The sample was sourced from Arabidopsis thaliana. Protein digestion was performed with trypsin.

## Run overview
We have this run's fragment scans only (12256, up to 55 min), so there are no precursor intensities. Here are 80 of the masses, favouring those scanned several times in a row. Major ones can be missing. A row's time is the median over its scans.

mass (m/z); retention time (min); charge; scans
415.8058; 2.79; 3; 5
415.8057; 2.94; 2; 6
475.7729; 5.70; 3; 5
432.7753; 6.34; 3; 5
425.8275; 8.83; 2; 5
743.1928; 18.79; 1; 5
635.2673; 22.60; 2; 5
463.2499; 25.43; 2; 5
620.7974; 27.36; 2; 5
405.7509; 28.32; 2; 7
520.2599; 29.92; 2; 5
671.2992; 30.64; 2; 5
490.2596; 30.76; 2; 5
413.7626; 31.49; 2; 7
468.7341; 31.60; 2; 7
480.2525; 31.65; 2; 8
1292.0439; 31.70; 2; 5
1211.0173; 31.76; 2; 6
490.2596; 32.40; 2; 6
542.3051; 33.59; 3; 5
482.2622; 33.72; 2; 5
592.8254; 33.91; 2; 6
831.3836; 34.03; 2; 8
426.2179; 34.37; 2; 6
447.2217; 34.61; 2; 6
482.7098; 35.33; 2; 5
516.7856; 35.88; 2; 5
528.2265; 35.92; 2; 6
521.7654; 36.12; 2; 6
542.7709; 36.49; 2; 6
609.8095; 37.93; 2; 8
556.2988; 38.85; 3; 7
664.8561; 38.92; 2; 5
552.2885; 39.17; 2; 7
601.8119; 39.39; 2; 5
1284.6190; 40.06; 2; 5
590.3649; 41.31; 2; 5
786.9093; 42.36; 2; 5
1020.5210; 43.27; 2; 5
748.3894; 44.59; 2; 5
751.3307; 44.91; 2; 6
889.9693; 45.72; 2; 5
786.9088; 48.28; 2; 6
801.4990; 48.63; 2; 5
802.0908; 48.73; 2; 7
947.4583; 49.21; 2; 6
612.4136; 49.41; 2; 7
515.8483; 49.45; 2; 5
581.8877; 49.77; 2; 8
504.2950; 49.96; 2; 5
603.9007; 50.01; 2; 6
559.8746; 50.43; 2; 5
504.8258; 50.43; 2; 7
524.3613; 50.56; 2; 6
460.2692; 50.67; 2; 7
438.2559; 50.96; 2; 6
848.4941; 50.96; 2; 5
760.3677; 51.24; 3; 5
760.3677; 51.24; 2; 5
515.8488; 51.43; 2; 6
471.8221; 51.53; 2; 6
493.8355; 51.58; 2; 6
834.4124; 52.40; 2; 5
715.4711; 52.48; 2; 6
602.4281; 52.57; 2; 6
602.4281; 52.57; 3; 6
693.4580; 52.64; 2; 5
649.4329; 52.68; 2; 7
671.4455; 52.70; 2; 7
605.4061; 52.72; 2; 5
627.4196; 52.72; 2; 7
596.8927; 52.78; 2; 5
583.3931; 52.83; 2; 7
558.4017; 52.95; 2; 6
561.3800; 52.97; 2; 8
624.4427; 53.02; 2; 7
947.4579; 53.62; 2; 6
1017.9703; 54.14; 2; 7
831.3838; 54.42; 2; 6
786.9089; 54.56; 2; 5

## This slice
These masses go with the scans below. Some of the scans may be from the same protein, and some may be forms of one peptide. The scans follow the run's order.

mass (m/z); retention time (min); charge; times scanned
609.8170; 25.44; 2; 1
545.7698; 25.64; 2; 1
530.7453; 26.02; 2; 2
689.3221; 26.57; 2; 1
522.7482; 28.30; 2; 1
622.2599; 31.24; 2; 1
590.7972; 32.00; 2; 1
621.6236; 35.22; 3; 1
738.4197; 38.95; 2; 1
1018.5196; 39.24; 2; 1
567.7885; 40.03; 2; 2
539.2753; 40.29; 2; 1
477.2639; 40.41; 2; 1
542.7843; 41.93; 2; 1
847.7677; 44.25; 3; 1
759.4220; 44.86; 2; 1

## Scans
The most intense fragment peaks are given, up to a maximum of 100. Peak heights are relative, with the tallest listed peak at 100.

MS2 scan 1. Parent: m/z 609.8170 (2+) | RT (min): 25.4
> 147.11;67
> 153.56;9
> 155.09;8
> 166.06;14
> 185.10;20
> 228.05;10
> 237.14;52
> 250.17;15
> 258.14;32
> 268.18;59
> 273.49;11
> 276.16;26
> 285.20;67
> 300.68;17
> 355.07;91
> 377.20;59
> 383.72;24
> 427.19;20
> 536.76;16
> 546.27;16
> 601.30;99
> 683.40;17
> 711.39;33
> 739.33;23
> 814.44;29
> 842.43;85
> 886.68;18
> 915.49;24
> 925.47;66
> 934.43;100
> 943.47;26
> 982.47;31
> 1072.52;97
Candidate: KRPSNQMTEK (0.99)
Protein: Clustered mitochondria protein (FMT, F4J5S1)
Identified fragments: y1 (147.11), y2-H2O (258.14), b2-NH3 (268.18), y2 (276.16), b2 (285.20), y3 (377.20), int PSNQ (427.19), b9²⁺ (536.76), precursor-NH3²⁺ (601.30), a6 (683.40), b6 (711.39), a7 (814.44), b7 (842.43), a8 (915.49), b8-H2O (925.47), y8 (934.43), b8 (943.47), b9 (1072.52)

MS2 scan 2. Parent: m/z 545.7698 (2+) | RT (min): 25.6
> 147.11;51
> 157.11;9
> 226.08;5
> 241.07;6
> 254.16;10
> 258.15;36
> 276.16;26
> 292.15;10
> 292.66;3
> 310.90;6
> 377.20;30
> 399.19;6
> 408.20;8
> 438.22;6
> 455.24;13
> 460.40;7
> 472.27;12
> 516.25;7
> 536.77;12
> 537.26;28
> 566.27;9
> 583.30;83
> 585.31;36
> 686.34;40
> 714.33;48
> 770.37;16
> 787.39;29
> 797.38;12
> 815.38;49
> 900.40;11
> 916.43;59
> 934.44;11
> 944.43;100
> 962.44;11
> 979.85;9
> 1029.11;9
Relative to scan 1, this peptide measures about 128.09 Da lighter. Recurring here: that scan's y1, y2, y3 and y8. Shifted by that mass: that scan's b6 to 583.30 (b5 here), b7 to 714.33 (b6 here), b8 to 815.38 (b7 here), b9 to 944.43 (b8 here).
Candidate: RPSNQMTEK (0.99)
Protein: Clustered mitochondria protein (FMT, F4J5S1)
Identified fragments: y1 (147.11), b2 (254.16), y2-H2O (258.15), y2 (276.16), b5²⁺ (292.15), y3 (377.20), b7-H2O²⁺ (399.19), b4 (455.24), precursor-H2O²⁺ (536.77), precursor-NH3²⁺ (537.26), b5-NH3 (566.27), b5 (583.30), a6 (686.34), b6 (714.33), a7 (787.39), b7-H2O (797.38), b7 (815.38), a8 (916.43), y8 (934.44), b8 (944.43)

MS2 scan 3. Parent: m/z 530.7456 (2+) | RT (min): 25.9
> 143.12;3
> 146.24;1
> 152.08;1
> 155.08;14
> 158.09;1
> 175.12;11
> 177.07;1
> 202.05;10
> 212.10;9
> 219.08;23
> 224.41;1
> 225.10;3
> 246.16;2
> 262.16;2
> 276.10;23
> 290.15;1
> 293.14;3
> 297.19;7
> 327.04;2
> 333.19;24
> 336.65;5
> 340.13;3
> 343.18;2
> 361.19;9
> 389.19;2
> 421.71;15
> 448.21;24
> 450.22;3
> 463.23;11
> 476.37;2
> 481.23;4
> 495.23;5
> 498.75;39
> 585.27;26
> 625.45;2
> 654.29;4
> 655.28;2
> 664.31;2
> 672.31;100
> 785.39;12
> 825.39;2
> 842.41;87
Candidate: AM[Oxidation]GISHDSAR (0.99)
Protein: Probable alpha,alpha-trehalose-phosphate synthase [UDP-forming] 9 (TPS9, Q9LRA7)
Identified fragments: b2-CH4SO (155.08), y1-NH3 (158.09), y1 (175.12), b3-CH4SO (212.10), b2 (219.08), int SH (225.10), y2 (246.16), b3 (276.10), y5²⁺ (293.14), y3 (333.19), y6²⁺ (336.65), int SHD (340.13), a4 (361.19), b4 (389.19), y8²⁺ (421.71), y4 (448.21), y9-CH4SO²⁺ (463.23), y9²⁺ (495.23), precursor-CH4SO²⁺ (498.75), y5 (585.27), y6-H2O (654.29), y6-NH3 (655.28), y6 (672.31), y7 (785.39), y8 (842.41)

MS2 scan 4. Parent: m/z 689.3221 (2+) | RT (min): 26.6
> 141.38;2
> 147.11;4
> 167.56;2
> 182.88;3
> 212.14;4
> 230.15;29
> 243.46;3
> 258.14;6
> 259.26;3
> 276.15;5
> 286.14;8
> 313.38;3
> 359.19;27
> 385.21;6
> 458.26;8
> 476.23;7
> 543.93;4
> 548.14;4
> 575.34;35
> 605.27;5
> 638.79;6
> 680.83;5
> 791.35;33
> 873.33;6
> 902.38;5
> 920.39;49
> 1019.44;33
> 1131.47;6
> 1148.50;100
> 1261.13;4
Candidate: TKEVEGEEAEEK (0.99)
Protein: H/ACA ribonucleoprotein complex subunit 4 (CBF5, Q9LD90)
Identified fragments: y1 (147.11), b2-H2O (212.14), b2 (230.15), y2-H2O (258.14), y2 (276.15), int VEG (286.14), b3 (359.19), b4 (458.26), y4 (476.23), y5 (605.27), y11²⁺ (638.79), y7 (791.35), y8-H2O (902.38), y8 (920.39), y9 (1019.44), y10-NH3 (1131.47), y10 (1148.50)

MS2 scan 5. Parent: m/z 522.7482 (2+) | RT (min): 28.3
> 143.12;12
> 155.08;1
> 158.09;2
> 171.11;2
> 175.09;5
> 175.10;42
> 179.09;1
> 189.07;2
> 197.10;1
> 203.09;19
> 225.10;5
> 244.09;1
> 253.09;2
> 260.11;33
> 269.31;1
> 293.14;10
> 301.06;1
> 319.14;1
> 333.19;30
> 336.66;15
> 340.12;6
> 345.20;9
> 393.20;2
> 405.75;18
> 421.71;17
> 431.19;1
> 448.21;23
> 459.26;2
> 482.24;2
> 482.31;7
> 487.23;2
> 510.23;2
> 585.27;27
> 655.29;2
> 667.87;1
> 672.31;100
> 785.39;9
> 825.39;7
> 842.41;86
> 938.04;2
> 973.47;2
Relative to scan 3, the neutral mass is about 15.99 Da lighter. Shared peaks include scan 3's y4, y5, y5²⁺, y6, y6²⁺, y7, y8 and y8²⁺. Moved by the same mass, divided by the ion's charge: that scan's b2 to 203.09, b3 to 260.11, y9²⁺ to 487.23.
Candidate: AMGISHDSAR (0.99)
Protein: Probable alpha,alpha-trehalose-phosphate synthase [UDP-forming] 9 (TPS9, Q9LRA7)
Identified fragments: int GI-CO (143.12), y1-NH3 (158.09), int GI (171.11), a2 (175.09), int MG (189.07), int SH-CO (197.10), b2 (203.09), int SH (225.10), int HD (253.09), b3 (260.11), y5²⁺ (293.14), y3 (333.19), y6²⁺ (336.66), int SHD (340.12), y7²⁺ (393.20), y8²⁺ (421.71), y4-NH3 (431.19), y4 (448.21), y9²⁺ (487.23), y5 (585.27), y6 (672.31), y7 (785.39), y8-NH3 (825.39), y8 (842.41)

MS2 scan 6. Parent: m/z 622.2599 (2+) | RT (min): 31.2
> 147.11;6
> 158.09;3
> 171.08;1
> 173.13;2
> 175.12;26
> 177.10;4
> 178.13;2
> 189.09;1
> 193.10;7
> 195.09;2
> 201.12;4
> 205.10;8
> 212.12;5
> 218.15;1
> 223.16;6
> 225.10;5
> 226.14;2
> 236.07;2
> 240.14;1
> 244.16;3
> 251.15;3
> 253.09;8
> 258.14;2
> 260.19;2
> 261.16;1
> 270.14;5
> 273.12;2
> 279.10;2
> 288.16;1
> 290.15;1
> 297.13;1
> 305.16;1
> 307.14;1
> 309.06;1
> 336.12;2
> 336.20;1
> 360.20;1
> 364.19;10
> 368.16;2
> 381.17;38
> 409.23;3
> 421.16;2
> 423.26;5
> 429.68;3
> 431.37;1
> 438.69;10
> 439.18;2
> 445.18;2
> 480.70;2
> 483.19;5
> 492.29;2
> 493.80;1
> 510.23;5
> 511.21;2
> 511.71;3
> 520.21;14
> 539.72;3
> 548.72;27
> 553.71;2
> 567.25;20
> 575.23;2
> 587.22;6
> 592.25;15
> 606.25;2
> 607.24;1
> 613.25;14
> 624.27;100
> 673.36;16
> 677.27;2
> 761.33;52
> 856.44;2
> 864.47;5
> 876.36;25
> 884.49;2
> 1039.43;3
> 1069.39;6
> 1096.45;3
Candidate: FGYDHGGGYDR (0.99)
Protein: Serrate RNA effector molecule (SE, Q9ZVD0)
Identified fragments: y1-NH3 (158.09), y1 (175.12), a2 (177.10), int HG (195.09), b2 (205.10), int DH-CO (225.10), int DH (253.09), y2-NH3 (273.12), int YD (279.10), y2 (290.15), int GYD (336.12), b3 (368.16), y7²⁺ (381.17), y8-H2O²⁺ (429.68), y8²⁺ (438.69), b4 (483.19), y4 (510.23), y9-H2O²⁺ (511.21), y9-NH3²⁺ (511.71), y9²⁺ (520.21), y10-H2O²⁺ (539.72), y10²⁺ (548.72), y5 (567.25), y6-H2O (606.25), y6-NH3 (607.24), precursor-H2O²⁺ (613.25), y6 (624.27), b6 (677.27), y7 (761.33), y8 (876.36), y9 (1039.43), b10 (1069.39), y10 (1096.45)

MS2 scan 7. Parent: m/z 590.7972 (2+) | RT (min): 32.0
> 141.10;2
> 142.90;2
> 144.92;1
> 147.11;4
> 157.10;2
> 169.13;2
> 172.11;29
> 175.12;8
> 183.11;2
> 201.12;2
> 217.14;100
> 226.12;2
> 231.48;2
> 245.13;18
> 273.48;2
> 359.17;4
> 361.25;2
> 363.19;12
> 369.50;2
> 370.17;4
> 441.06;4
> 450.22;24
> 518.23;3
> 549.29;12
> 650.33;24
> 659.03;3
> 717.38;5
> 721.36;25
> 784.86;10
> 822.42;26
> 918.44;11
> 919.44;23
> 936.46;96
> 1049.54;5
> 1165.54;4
Candidate: MINTATVSSEK (0.99)
Protein: Clustered mitochondria protein (FMT, F4J5S1)
Identified fragments: y1 (147.11), int TV-H2O (183.11), int TV (201.12), a2 (217.14), b2 (245.13), b3 (359.17), y3 (363.19), y4 (450.22), y5 (549.29), y6 (650.33), y7 (721.36), y8 (822.42), y9-H2O (918.44), y9-NH3 (919.44), y9 (936.46), y10 (1049.54)

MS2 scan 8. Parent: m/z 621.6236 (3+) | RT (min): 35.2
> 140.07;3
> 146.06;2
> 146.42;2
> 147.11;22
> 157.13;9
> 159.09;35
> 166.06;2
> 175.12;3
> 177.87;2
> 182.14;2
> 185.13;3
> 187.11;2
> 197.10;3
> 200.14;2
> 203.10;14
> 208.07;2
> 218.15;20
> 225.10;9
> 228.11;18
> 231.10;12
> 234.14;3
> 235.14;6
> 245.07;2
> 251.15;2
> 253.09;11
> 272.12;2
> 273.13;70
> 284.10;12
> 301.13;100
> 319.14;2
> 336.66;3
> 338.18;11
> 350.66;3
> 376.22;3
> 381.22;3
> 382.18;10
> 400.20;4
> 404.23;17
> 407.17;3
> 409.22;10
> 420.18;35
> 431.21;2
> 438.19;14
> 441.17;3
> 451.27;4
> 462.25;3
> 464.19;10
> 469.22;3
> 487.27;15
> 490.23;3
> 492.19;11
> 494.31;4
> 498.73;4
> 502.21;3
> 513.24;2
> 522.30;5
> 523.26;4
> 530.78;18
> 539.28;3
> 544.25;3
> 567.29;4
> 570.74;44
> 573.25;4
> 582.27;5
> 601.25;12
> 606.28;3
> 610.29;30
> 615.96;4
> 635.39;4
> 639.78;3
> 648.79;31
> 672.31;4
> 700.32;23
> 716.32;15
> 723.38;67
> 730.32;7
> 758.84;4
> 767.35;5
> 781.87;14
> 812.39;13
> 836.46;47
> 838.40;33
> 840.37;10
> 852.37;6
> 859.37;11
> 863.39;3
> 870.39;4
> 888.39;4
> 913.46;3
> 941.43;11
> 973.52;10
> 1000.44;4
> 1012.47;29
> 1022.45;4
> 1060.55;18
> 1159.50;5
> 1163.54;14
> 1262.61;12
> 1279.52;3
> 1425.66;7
Candidate: HYHYVSTHDVGYWAK (0.99)
Protein: Probable alpha,alpha-trehalose-phosphate synthase [UDP-forming] 9 (TPS9, Q9LRA7)
Identified fragments: y1 (147.11), W immonium (159.09), int VS (187.11), y2-H2O (200.14), y2 (218.15), int HD-CO (225.10), int HD (253.09), int DVG (272.12), a2 (273.13), b2 (301.13), b5²⁺ (350.66), int HYV (400.20), y3 (404.23), int GYW (407.17), b3-H2O (420.18), b3 (438.19), int STHD (441.17), int YHY (464.19), y4 (567.29), b9²⁺ (570.74), y10²⁺ (582.27), b4 (601.25), b11-H2O²⁺ (639.78), b11²⁺ (648.79), b5 (700.32), y6 (723.38), b12²⁺ (730.32), y13²⁺ (781.87), y7 (838.40), b7-H2O (870.39), b7 (888.39), y10 (1163.54), y11 (1262.61), y12 (1425.66)

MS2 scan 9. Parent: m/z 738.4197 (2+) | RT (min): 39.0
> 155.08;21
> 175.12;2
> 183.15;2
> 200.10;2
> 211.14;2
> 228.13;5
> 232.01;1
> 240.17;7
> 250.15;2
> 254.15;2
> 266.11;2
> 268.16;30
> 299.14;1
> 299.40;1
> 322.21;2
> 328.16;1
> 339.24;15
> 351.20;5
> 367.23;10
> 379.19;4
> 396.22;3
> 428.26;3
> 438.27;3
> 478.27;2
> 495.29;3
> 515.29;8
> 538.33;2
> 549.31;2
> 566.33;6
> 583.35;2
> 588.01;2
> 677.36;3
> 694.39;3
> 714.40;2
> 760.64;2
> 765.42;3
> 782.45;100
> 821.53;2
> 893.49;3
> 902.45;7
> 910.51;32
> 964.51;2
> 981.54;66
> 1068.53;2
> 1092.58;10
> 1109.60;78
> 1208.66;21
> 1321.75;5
Candidate: GPLVQAQPGLSGPVR (0.99)
Protein: Small nuclear ribonucleoprotein-associated protein (At4g20440, A0A384KCA8)
Identified fragments: b2 (155.08), y1 (175.12), int PL-CO (183.15), int QA (200.10), int PL (211.14), int VQ (228.13), a3 (240.17), b3-H2O (250.15), int GPV (254.15), b3 (268.16), int QAQ (328.16), a4 (339.24), b4 (367.23), int QPGL (396.22), y4 (428.26), int PLVQ (438.27), b5 (495.29), y5 (515.29), a6 (538.33), b6 (566.33), b7-NH3 (677.36), b7 (694.39), y8-NH3 (765.42), y8 (782.45), y9 (910.51), y10-NH3 (964.51), y10 (981.54), y11-NH3 (1092.58), y11 (1109.60), y12 (1208.66), y13 (1321.75)

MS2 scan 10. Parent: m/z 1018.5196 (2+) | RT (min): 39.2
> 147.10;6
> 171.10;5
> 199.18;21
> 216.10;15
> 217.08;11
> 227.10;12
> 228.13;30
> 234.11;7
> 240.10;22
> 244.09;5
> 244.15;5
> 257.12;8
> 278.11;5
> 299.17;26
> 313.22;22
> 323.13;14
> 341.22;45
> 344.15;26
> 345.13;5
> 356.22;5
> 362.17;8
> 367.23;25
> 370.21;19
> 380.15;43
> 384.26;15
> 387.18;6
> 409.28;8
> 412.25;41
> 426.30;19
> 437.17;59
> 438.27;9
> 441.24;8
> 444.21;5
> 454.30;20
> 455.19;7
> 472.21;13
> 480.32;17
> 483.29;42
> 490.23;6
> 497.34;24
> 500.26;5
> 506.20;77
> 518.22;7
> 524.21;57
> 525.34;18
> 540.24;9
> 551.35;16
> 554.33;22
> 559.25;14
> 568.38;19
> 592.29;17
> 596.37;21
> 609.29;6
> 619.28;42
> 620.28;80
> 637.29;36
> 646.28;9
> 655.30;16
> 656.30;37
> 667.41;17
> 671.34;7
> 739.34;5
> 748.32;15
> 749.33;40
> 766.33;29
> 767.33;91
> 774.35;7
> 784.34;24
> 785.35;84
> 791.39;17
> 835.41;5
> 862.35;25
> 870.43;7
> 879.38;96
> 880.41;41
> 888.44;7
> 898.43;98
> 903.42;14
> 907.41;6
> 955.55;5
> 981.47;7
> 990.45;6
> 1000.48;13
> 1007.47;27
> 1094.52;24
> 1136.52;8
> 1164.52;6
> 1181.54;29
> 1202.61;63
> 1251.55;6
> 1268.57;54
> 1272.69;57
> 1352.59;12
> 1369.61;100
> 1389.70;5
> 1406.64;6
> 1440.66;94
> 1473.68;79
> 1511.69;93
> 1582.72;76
Candidate: LLGGLAAATSSSKPEYQQQS (0.99)
Protein: Probable alpha,alpha-trehalose-phosphate synthase [UDP-forming] 9 (TPS9, Q9LRA7)
Identified fragments: a2 (199.18), y2-H2O (216.10), y2-NH3 (217.08), int LGG (228.13), y2 (234.11), int GGLA (299.17), a4 (313.22), b4 (341.22), y3-H2O (344.15), y3-NH3 (345.13), y3 (362.17), a5 (426.30), b5 (454.30), y4-H2O (472.21), y4 (490.23), a6 (497.34), b6 (525.34), a7 (568.38), b7 (596.37), int PEYQQ (646.28), b8 (667.41), y7-NH3 (862.35), y7 (879.38), y8-NH3 (990.45), y8 (1007.47), y10 (1181.54), y11-NH3 (1251.55), y11 (1268.57), y12-NH3 (1352.59), y12 (1369.61), y13 (1440.66), y14 (1511.69), y15 (1582.72)

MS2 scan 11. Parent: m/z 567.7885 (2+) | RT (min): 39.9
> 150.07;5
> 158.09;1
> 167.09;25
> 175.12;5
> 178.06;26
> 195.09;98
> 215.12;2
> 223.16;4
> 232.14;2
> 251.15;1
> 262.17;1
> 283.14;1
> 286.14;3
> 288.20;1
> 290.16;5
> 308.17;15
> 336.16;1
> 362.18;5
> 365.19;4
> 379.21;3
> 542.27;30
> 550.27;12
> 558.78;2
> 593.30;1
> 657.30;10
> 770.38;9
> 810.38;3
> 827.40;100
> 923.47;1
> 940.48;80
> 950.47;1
Candidate: GHIGLDYFGR (0.99)
Protein: Probable alpha,alpha-trehalose-phosphate synthase [UDP-forming] 9 (TPS9, Q9LRA7) (or a close relative)
Identified fragments: y1-NH3 (158.09), a2 (167.09), y1 (175.12), b2 (195.09), y2-NH3 (215.12), int HI-CO (223.16), y2 (232.14), int HI (251.15), int GLD (286.14), b3-H2O (290.16), b3 (308.17), y3-NH3 (362.18), b4 (365.19), y3 (379.21), y4 (542.27), precursor-H2O²⁺ (558.78), b6 (593.30), y5 (657.30), y6 (770.38), y7-NH3 (810.38), y7 (827.40), y8-NH3 (923.47), y8 (940.48)

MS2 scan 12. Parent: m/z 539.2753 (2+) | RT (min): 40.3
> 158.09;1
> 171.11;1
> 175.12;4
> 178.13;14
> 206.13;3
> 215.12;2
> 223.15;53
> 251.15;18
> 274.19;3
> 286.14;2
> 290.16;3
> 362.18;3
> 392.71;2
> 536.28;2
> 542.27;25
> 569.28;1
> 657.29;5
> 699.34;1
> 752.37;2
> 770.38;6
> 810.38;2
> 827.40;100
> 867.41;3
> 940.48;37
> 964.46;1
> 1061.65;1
Relative to scan 11, the neutral mass is about 57.03 Da lighter. Recurring here: scan 11's y1, y4, y5, y6, y7 and y8. Shifted by that mass: that scan's b3 to 251.15 (b2 here), b6 to 536.28 (b5 here).
Candidate: HIGLDYFGR (0.99)
Protein: Probable alpha,alpha-trehalose-phosphate synthase [UDP-forming] 9 (TPS9, Q9LRA7) (or a close relative)
Identified fragments: y1-NH3 (158.09), int IG (171.11), y1 (175.12), a2 (223.15), b2 (251.15), int GLD (286.14), b3-H2O (290.16), y3-NH3 (362.18), b5 (536.28), y4 (542.27), y5 (657.29), b6 (699.34), y6-H2O (752.37), y6 (770.38), y7-NH3 (810.38), y7 (827.40), y8 (940.48)

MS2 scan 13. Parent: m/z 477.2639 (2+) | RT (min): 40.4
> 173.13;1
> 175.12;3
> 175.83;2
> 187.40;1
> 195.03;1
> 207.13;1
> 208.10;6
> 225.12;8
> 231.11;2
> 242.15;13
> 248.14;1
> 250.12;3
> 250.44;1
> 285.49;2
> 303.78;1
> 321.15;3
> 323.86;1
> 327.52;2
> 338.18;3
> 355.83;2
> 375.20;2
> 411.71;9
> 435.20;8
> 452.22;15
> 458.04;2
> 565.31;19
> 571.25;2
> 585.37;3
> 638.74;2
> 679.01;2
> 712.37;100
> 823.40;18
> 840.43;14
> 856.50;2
Candidate: LQFINYR (0.99)
Protein: Small nuclear ribonucleoprotein-associated protein (At4g20440, A0A384KCA8)
Identified fragments: y1 (175.12), b2-NH3 (225.12), b2 (242.15), y2-NH3 (321.15), y2 (338.18), int FIN (375.20), y3-NH3 (435.20), y3 (452.22), y4 (565.31), y5 (712.37), y6-NH3 (823.40), y6 (840.43)

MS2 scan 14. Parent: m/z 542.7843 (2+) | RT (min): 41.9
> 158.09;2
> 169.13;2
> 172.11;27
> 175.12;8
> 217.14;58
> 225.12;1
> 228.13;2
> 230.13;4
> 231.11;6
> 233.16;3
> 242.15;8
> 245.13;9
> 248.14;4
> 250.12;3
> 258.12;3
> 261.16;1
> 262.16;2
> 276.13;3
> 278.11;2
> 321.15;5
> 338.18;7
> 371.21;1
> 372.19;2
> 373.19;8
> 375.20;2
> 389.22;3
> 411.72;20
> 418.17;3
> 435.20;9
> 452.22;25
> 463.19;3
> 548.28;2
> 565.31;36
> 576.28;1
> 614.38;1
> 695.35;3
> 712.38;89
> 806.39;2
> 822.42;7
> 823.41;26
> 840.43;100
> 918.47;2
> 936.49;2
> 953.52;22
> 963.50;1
Relative to scan 13, this peptide measures about 131.04 Da heavier. Shared peaks include that scan's y1, y2, y3, y4, y5 and y6. Moved by the same mass: scan 13's b2 to 373.19 (b3 here).
Candidate: MLQFINYR (0.99)
Protein: Small nuclear ribonucleoprotein-associated protein (At4g20440, A0A384KCA8)
Identified fragments: y1-NH3 (158.09), y1 (175.12), a2 (217.14), int IN (228.13), int FI-CO (233.16), int LQ (242.15), b2 (245.13), int QF-CO (248.14), int NY-CO (250.12), int FI (261.16), int QF (276.13), int NY (278.11), y2-NH3 (321.15), y2 (338.18), b3 (373.19), int FIN (375.20), int LQF (389.22), y3-NH3 (435.20), y3 (452.22), y4-NH3 (548.28), y4 (565.31), y5-NH3 (695.35), y5 (712.38), y6-NH3 (823.41), y6 (840.43), y7-NH3 (936.49), y7 (953.52)

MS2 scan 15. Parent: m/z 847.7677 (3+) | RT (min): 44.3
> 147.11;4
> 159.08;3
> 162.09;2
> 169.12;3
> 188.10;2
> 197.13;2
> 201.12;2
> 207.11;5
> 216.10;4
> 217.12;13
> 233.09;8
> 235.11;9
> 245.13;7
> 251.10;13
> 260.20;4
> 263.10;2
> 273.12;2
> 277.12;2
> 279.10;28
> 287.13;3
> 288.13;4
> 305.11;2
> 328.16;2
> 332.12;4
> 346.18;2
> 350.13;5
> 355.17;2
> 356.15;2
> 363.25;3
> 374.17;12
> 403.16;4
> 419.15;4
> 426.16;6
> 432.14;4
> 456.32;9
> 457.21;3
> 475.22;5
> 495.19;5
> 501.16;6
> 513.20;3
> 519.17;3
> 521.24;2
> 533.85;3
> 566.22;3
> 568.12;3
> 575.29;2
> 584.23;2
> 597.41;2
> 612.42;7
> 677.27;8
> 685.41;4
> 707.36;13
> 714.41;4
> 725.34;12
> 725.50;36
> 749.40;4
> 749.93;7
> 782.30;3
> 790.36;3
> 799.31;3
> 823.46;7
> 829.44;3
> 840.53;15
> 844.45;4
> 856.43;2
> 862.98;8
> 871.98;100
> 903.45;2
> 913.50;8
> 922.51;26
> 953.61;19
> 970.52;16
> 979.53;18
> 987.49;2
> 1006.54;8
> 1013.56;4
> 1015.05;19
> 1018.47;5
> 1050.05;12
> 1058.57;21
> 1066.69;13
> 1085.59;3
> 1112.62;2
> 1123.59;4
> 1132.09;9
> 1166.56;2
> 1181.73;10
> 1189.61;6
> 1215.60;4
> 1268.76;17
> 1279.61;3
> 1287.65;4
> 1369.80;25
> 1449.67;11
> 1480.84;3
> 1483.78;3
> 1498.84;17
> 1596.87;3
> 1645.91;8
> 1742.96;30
Candidate: YDFSANTPFETSDILDLRPVIK (0.99)
Protein: Clustered mitochondria protein (FMT, F4J5S1)
Identified fragments: y1 (147.11), int NT-CO (188.10), int PV (197.13), int FS-CO (207.11), int NT (216.10), int FS (235.11), int PF (245.13), a2 (251.10), y2 (260.20), int DF (263.10), int SAN (273.12), int FE (277.12), b2 (279.10), int ANT (287.13), int TPF-H2O (328.16), int DFS-H2O (332.12), int TPF (346.18), int DFS (350.13), y6²⁺ (363.25), int PFE (374.17), b3 (426.16), y4 (456.32), int TPFE (475.22), b4-H2O (495.19), b4 (513.20), y9²⁺ (533.85), b5-H2O (566.22), y5 (612.42), int PFETSD (677.27), y12²⁺ (685.41), y6 (725.50), y13²⁺ (749.93), b7-NH3 (782.30), y14²⁺ (823.46), y7 (840.53), y15-H2O²⁺ (862.98), y15²⁺ (871.98), y16-H2O²⁺ (913.50), y16²⁺ (922.51), y8 (953.61), y17-H2O²⁺ (970.52), y17²⁺ (979.53), y18-NH3²⁺ (1006.54), y18²⁺ (1015.05), y19-NH3²⁺ (1050.05), y19²⁺ (1058.57), y9 (1066.69), y20-NH3²⁺ (1123.59), y20²⁺ (1132.09), y10 (1181.73), y21²⁺ (1189.61), y11 (1268.76), y12 (1369.80), y13-H2O (1480.84), y13 (1498.84), y14 (1645.91), y15 (1742.96)

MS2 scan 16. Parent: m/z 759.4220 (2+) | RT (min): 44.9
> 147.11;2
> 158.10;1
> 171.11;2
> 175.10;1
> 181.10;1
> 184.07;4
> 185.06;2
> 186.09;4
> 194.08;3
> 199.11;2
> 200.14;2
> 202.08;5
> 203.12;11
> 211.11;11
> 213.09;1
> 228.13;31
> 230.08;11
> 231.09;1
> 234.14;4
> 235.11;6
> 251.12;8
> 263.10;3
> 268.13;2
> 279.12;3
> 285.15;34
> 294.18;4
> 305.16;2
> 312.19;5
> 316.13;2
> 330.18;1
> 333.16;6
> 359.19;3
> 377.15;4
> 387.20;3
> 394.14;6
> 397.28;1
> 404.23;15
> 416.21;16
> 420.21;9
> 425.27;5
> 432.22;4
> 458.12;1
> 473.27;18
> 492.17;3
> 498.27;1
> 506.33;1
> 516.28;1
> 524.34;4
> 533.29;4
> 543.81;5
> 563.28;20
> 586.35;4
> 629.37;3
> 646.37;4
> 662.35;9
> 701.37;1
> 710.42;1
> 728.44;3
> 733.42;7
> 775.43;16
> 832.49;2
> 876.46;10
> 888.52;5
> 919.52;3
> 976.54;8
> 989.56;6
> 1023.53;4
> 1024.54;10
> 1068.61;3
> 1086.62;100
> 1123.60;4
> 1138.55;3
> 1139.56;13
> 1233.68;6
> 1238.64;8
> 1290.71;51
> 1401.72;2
Candidate: VQGFPTILVFGPDK (0.99)
Protein: Protein disulfide-isomerase 2-3 (PDIL2-3, O48773)
Identified fragments: y1 (147.11), int PT-CO (171.11), int PT-H2O (181.10), int QG (186.09), int PT (199.11), a2 (200.14), b2-NH3 (211.11), int PD (213.09), b2 (228.13), b3-NH3 (268.13), b3 (285.15), int PTI-H2O (294.18), int PTI (312.19), int QGF (333.16), y3 (359.19), a4 (404.23), y4 (416.21), int PTIL (425.27), b4 (432.22), int PTILV (524.34), y10²⁺ (543.81), y5 (563.28), y6 (662.35), y13-NH3²⁺ (701.37), y7 (775.43), y8 (888.52), y9 (989.56), y10-H2O (1068.61), y10 (1086.62), y11 (1233.68), y12 (1290.71)
Further peaks fit a co-eluting peptide: NDFDFTELLGESK (2+, m/z 757.85): b2 (230.08), y2 (234.14), b3 (377.15), y4 (420.21), b4 (492.17), y5 (533.29), y6 (646.37), y8 (876.46), y9 (1023.53)

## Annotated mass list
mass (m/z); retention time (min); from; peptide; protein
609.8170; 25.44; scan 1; KRPSNQMTEK; FMT
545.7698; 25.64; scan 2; RPSNQMTEK; FMT
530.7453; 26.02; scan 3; AM[Oxidation]GISHDSAR; TPS9
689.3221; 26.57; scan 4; TKEVEGEEAEEK; CBF5
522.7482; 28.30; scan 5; AMGISHDSAR; TPS9
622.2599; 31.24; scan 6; FGYDHGGGYDR; SE
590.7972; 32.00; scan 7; MINTATVSSEK; FMT
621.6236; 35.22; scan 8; HYHYVSTHDVGYWAK; TPS9
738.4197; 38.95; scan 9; GPLVQAQPGLSGPVR; Small nuclear ribonucleoprotein-associated protein (A0A384KCA8)
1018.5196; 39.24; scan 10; LLGGLAAATSSSKPEYQQQS; TPS9
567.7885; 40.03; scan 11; GHIGLDYFGR; TPS9 (or a close relative)
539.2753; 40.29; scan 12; HIGLDYFGR; TPS9 (or a close relative)
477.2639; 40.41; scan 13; LQFINYR; Small nuclear ribonucleoprotein-associated protein (A0A384KCA8)
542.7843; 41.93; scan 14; MLQFINYR; Small nuclear ribonucleoprotein-associated protein (A0A384KCA8)
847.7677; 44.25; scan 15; YDFSANTPFETSDILDLRPVIK; FMT
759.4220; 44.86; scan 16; VQGFPTILVFGPDK; PDIL2-3

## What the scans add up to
- Scans 1, 2, 7 and 15: 4 peptides of Clustered mitochondria protein (FMT, F4J5S1). These scans cover residues 495-504, 995-1016 and 1352-1362 of its 1407 residues.
- Scans 3, 5, 8, 10, 11 and 12: 5 peptides of Probable alpha,alpha-trehalose-phosphate synthase [UDP-forming] 9 (TPS9, Q9LRA7). These scans cover residues 286-295, 463-472, 524-538 and 835-854 of its 867 residues. 2 of the peptides could also come from a close relative.
- Scans 9, 13 and 14: 3 peptides of Small nuclear ribonucleoprotein-associated protein (At4g20440, A0A384KCA8). These scans cover residues 9-16 and 119-133 of its 257 residues.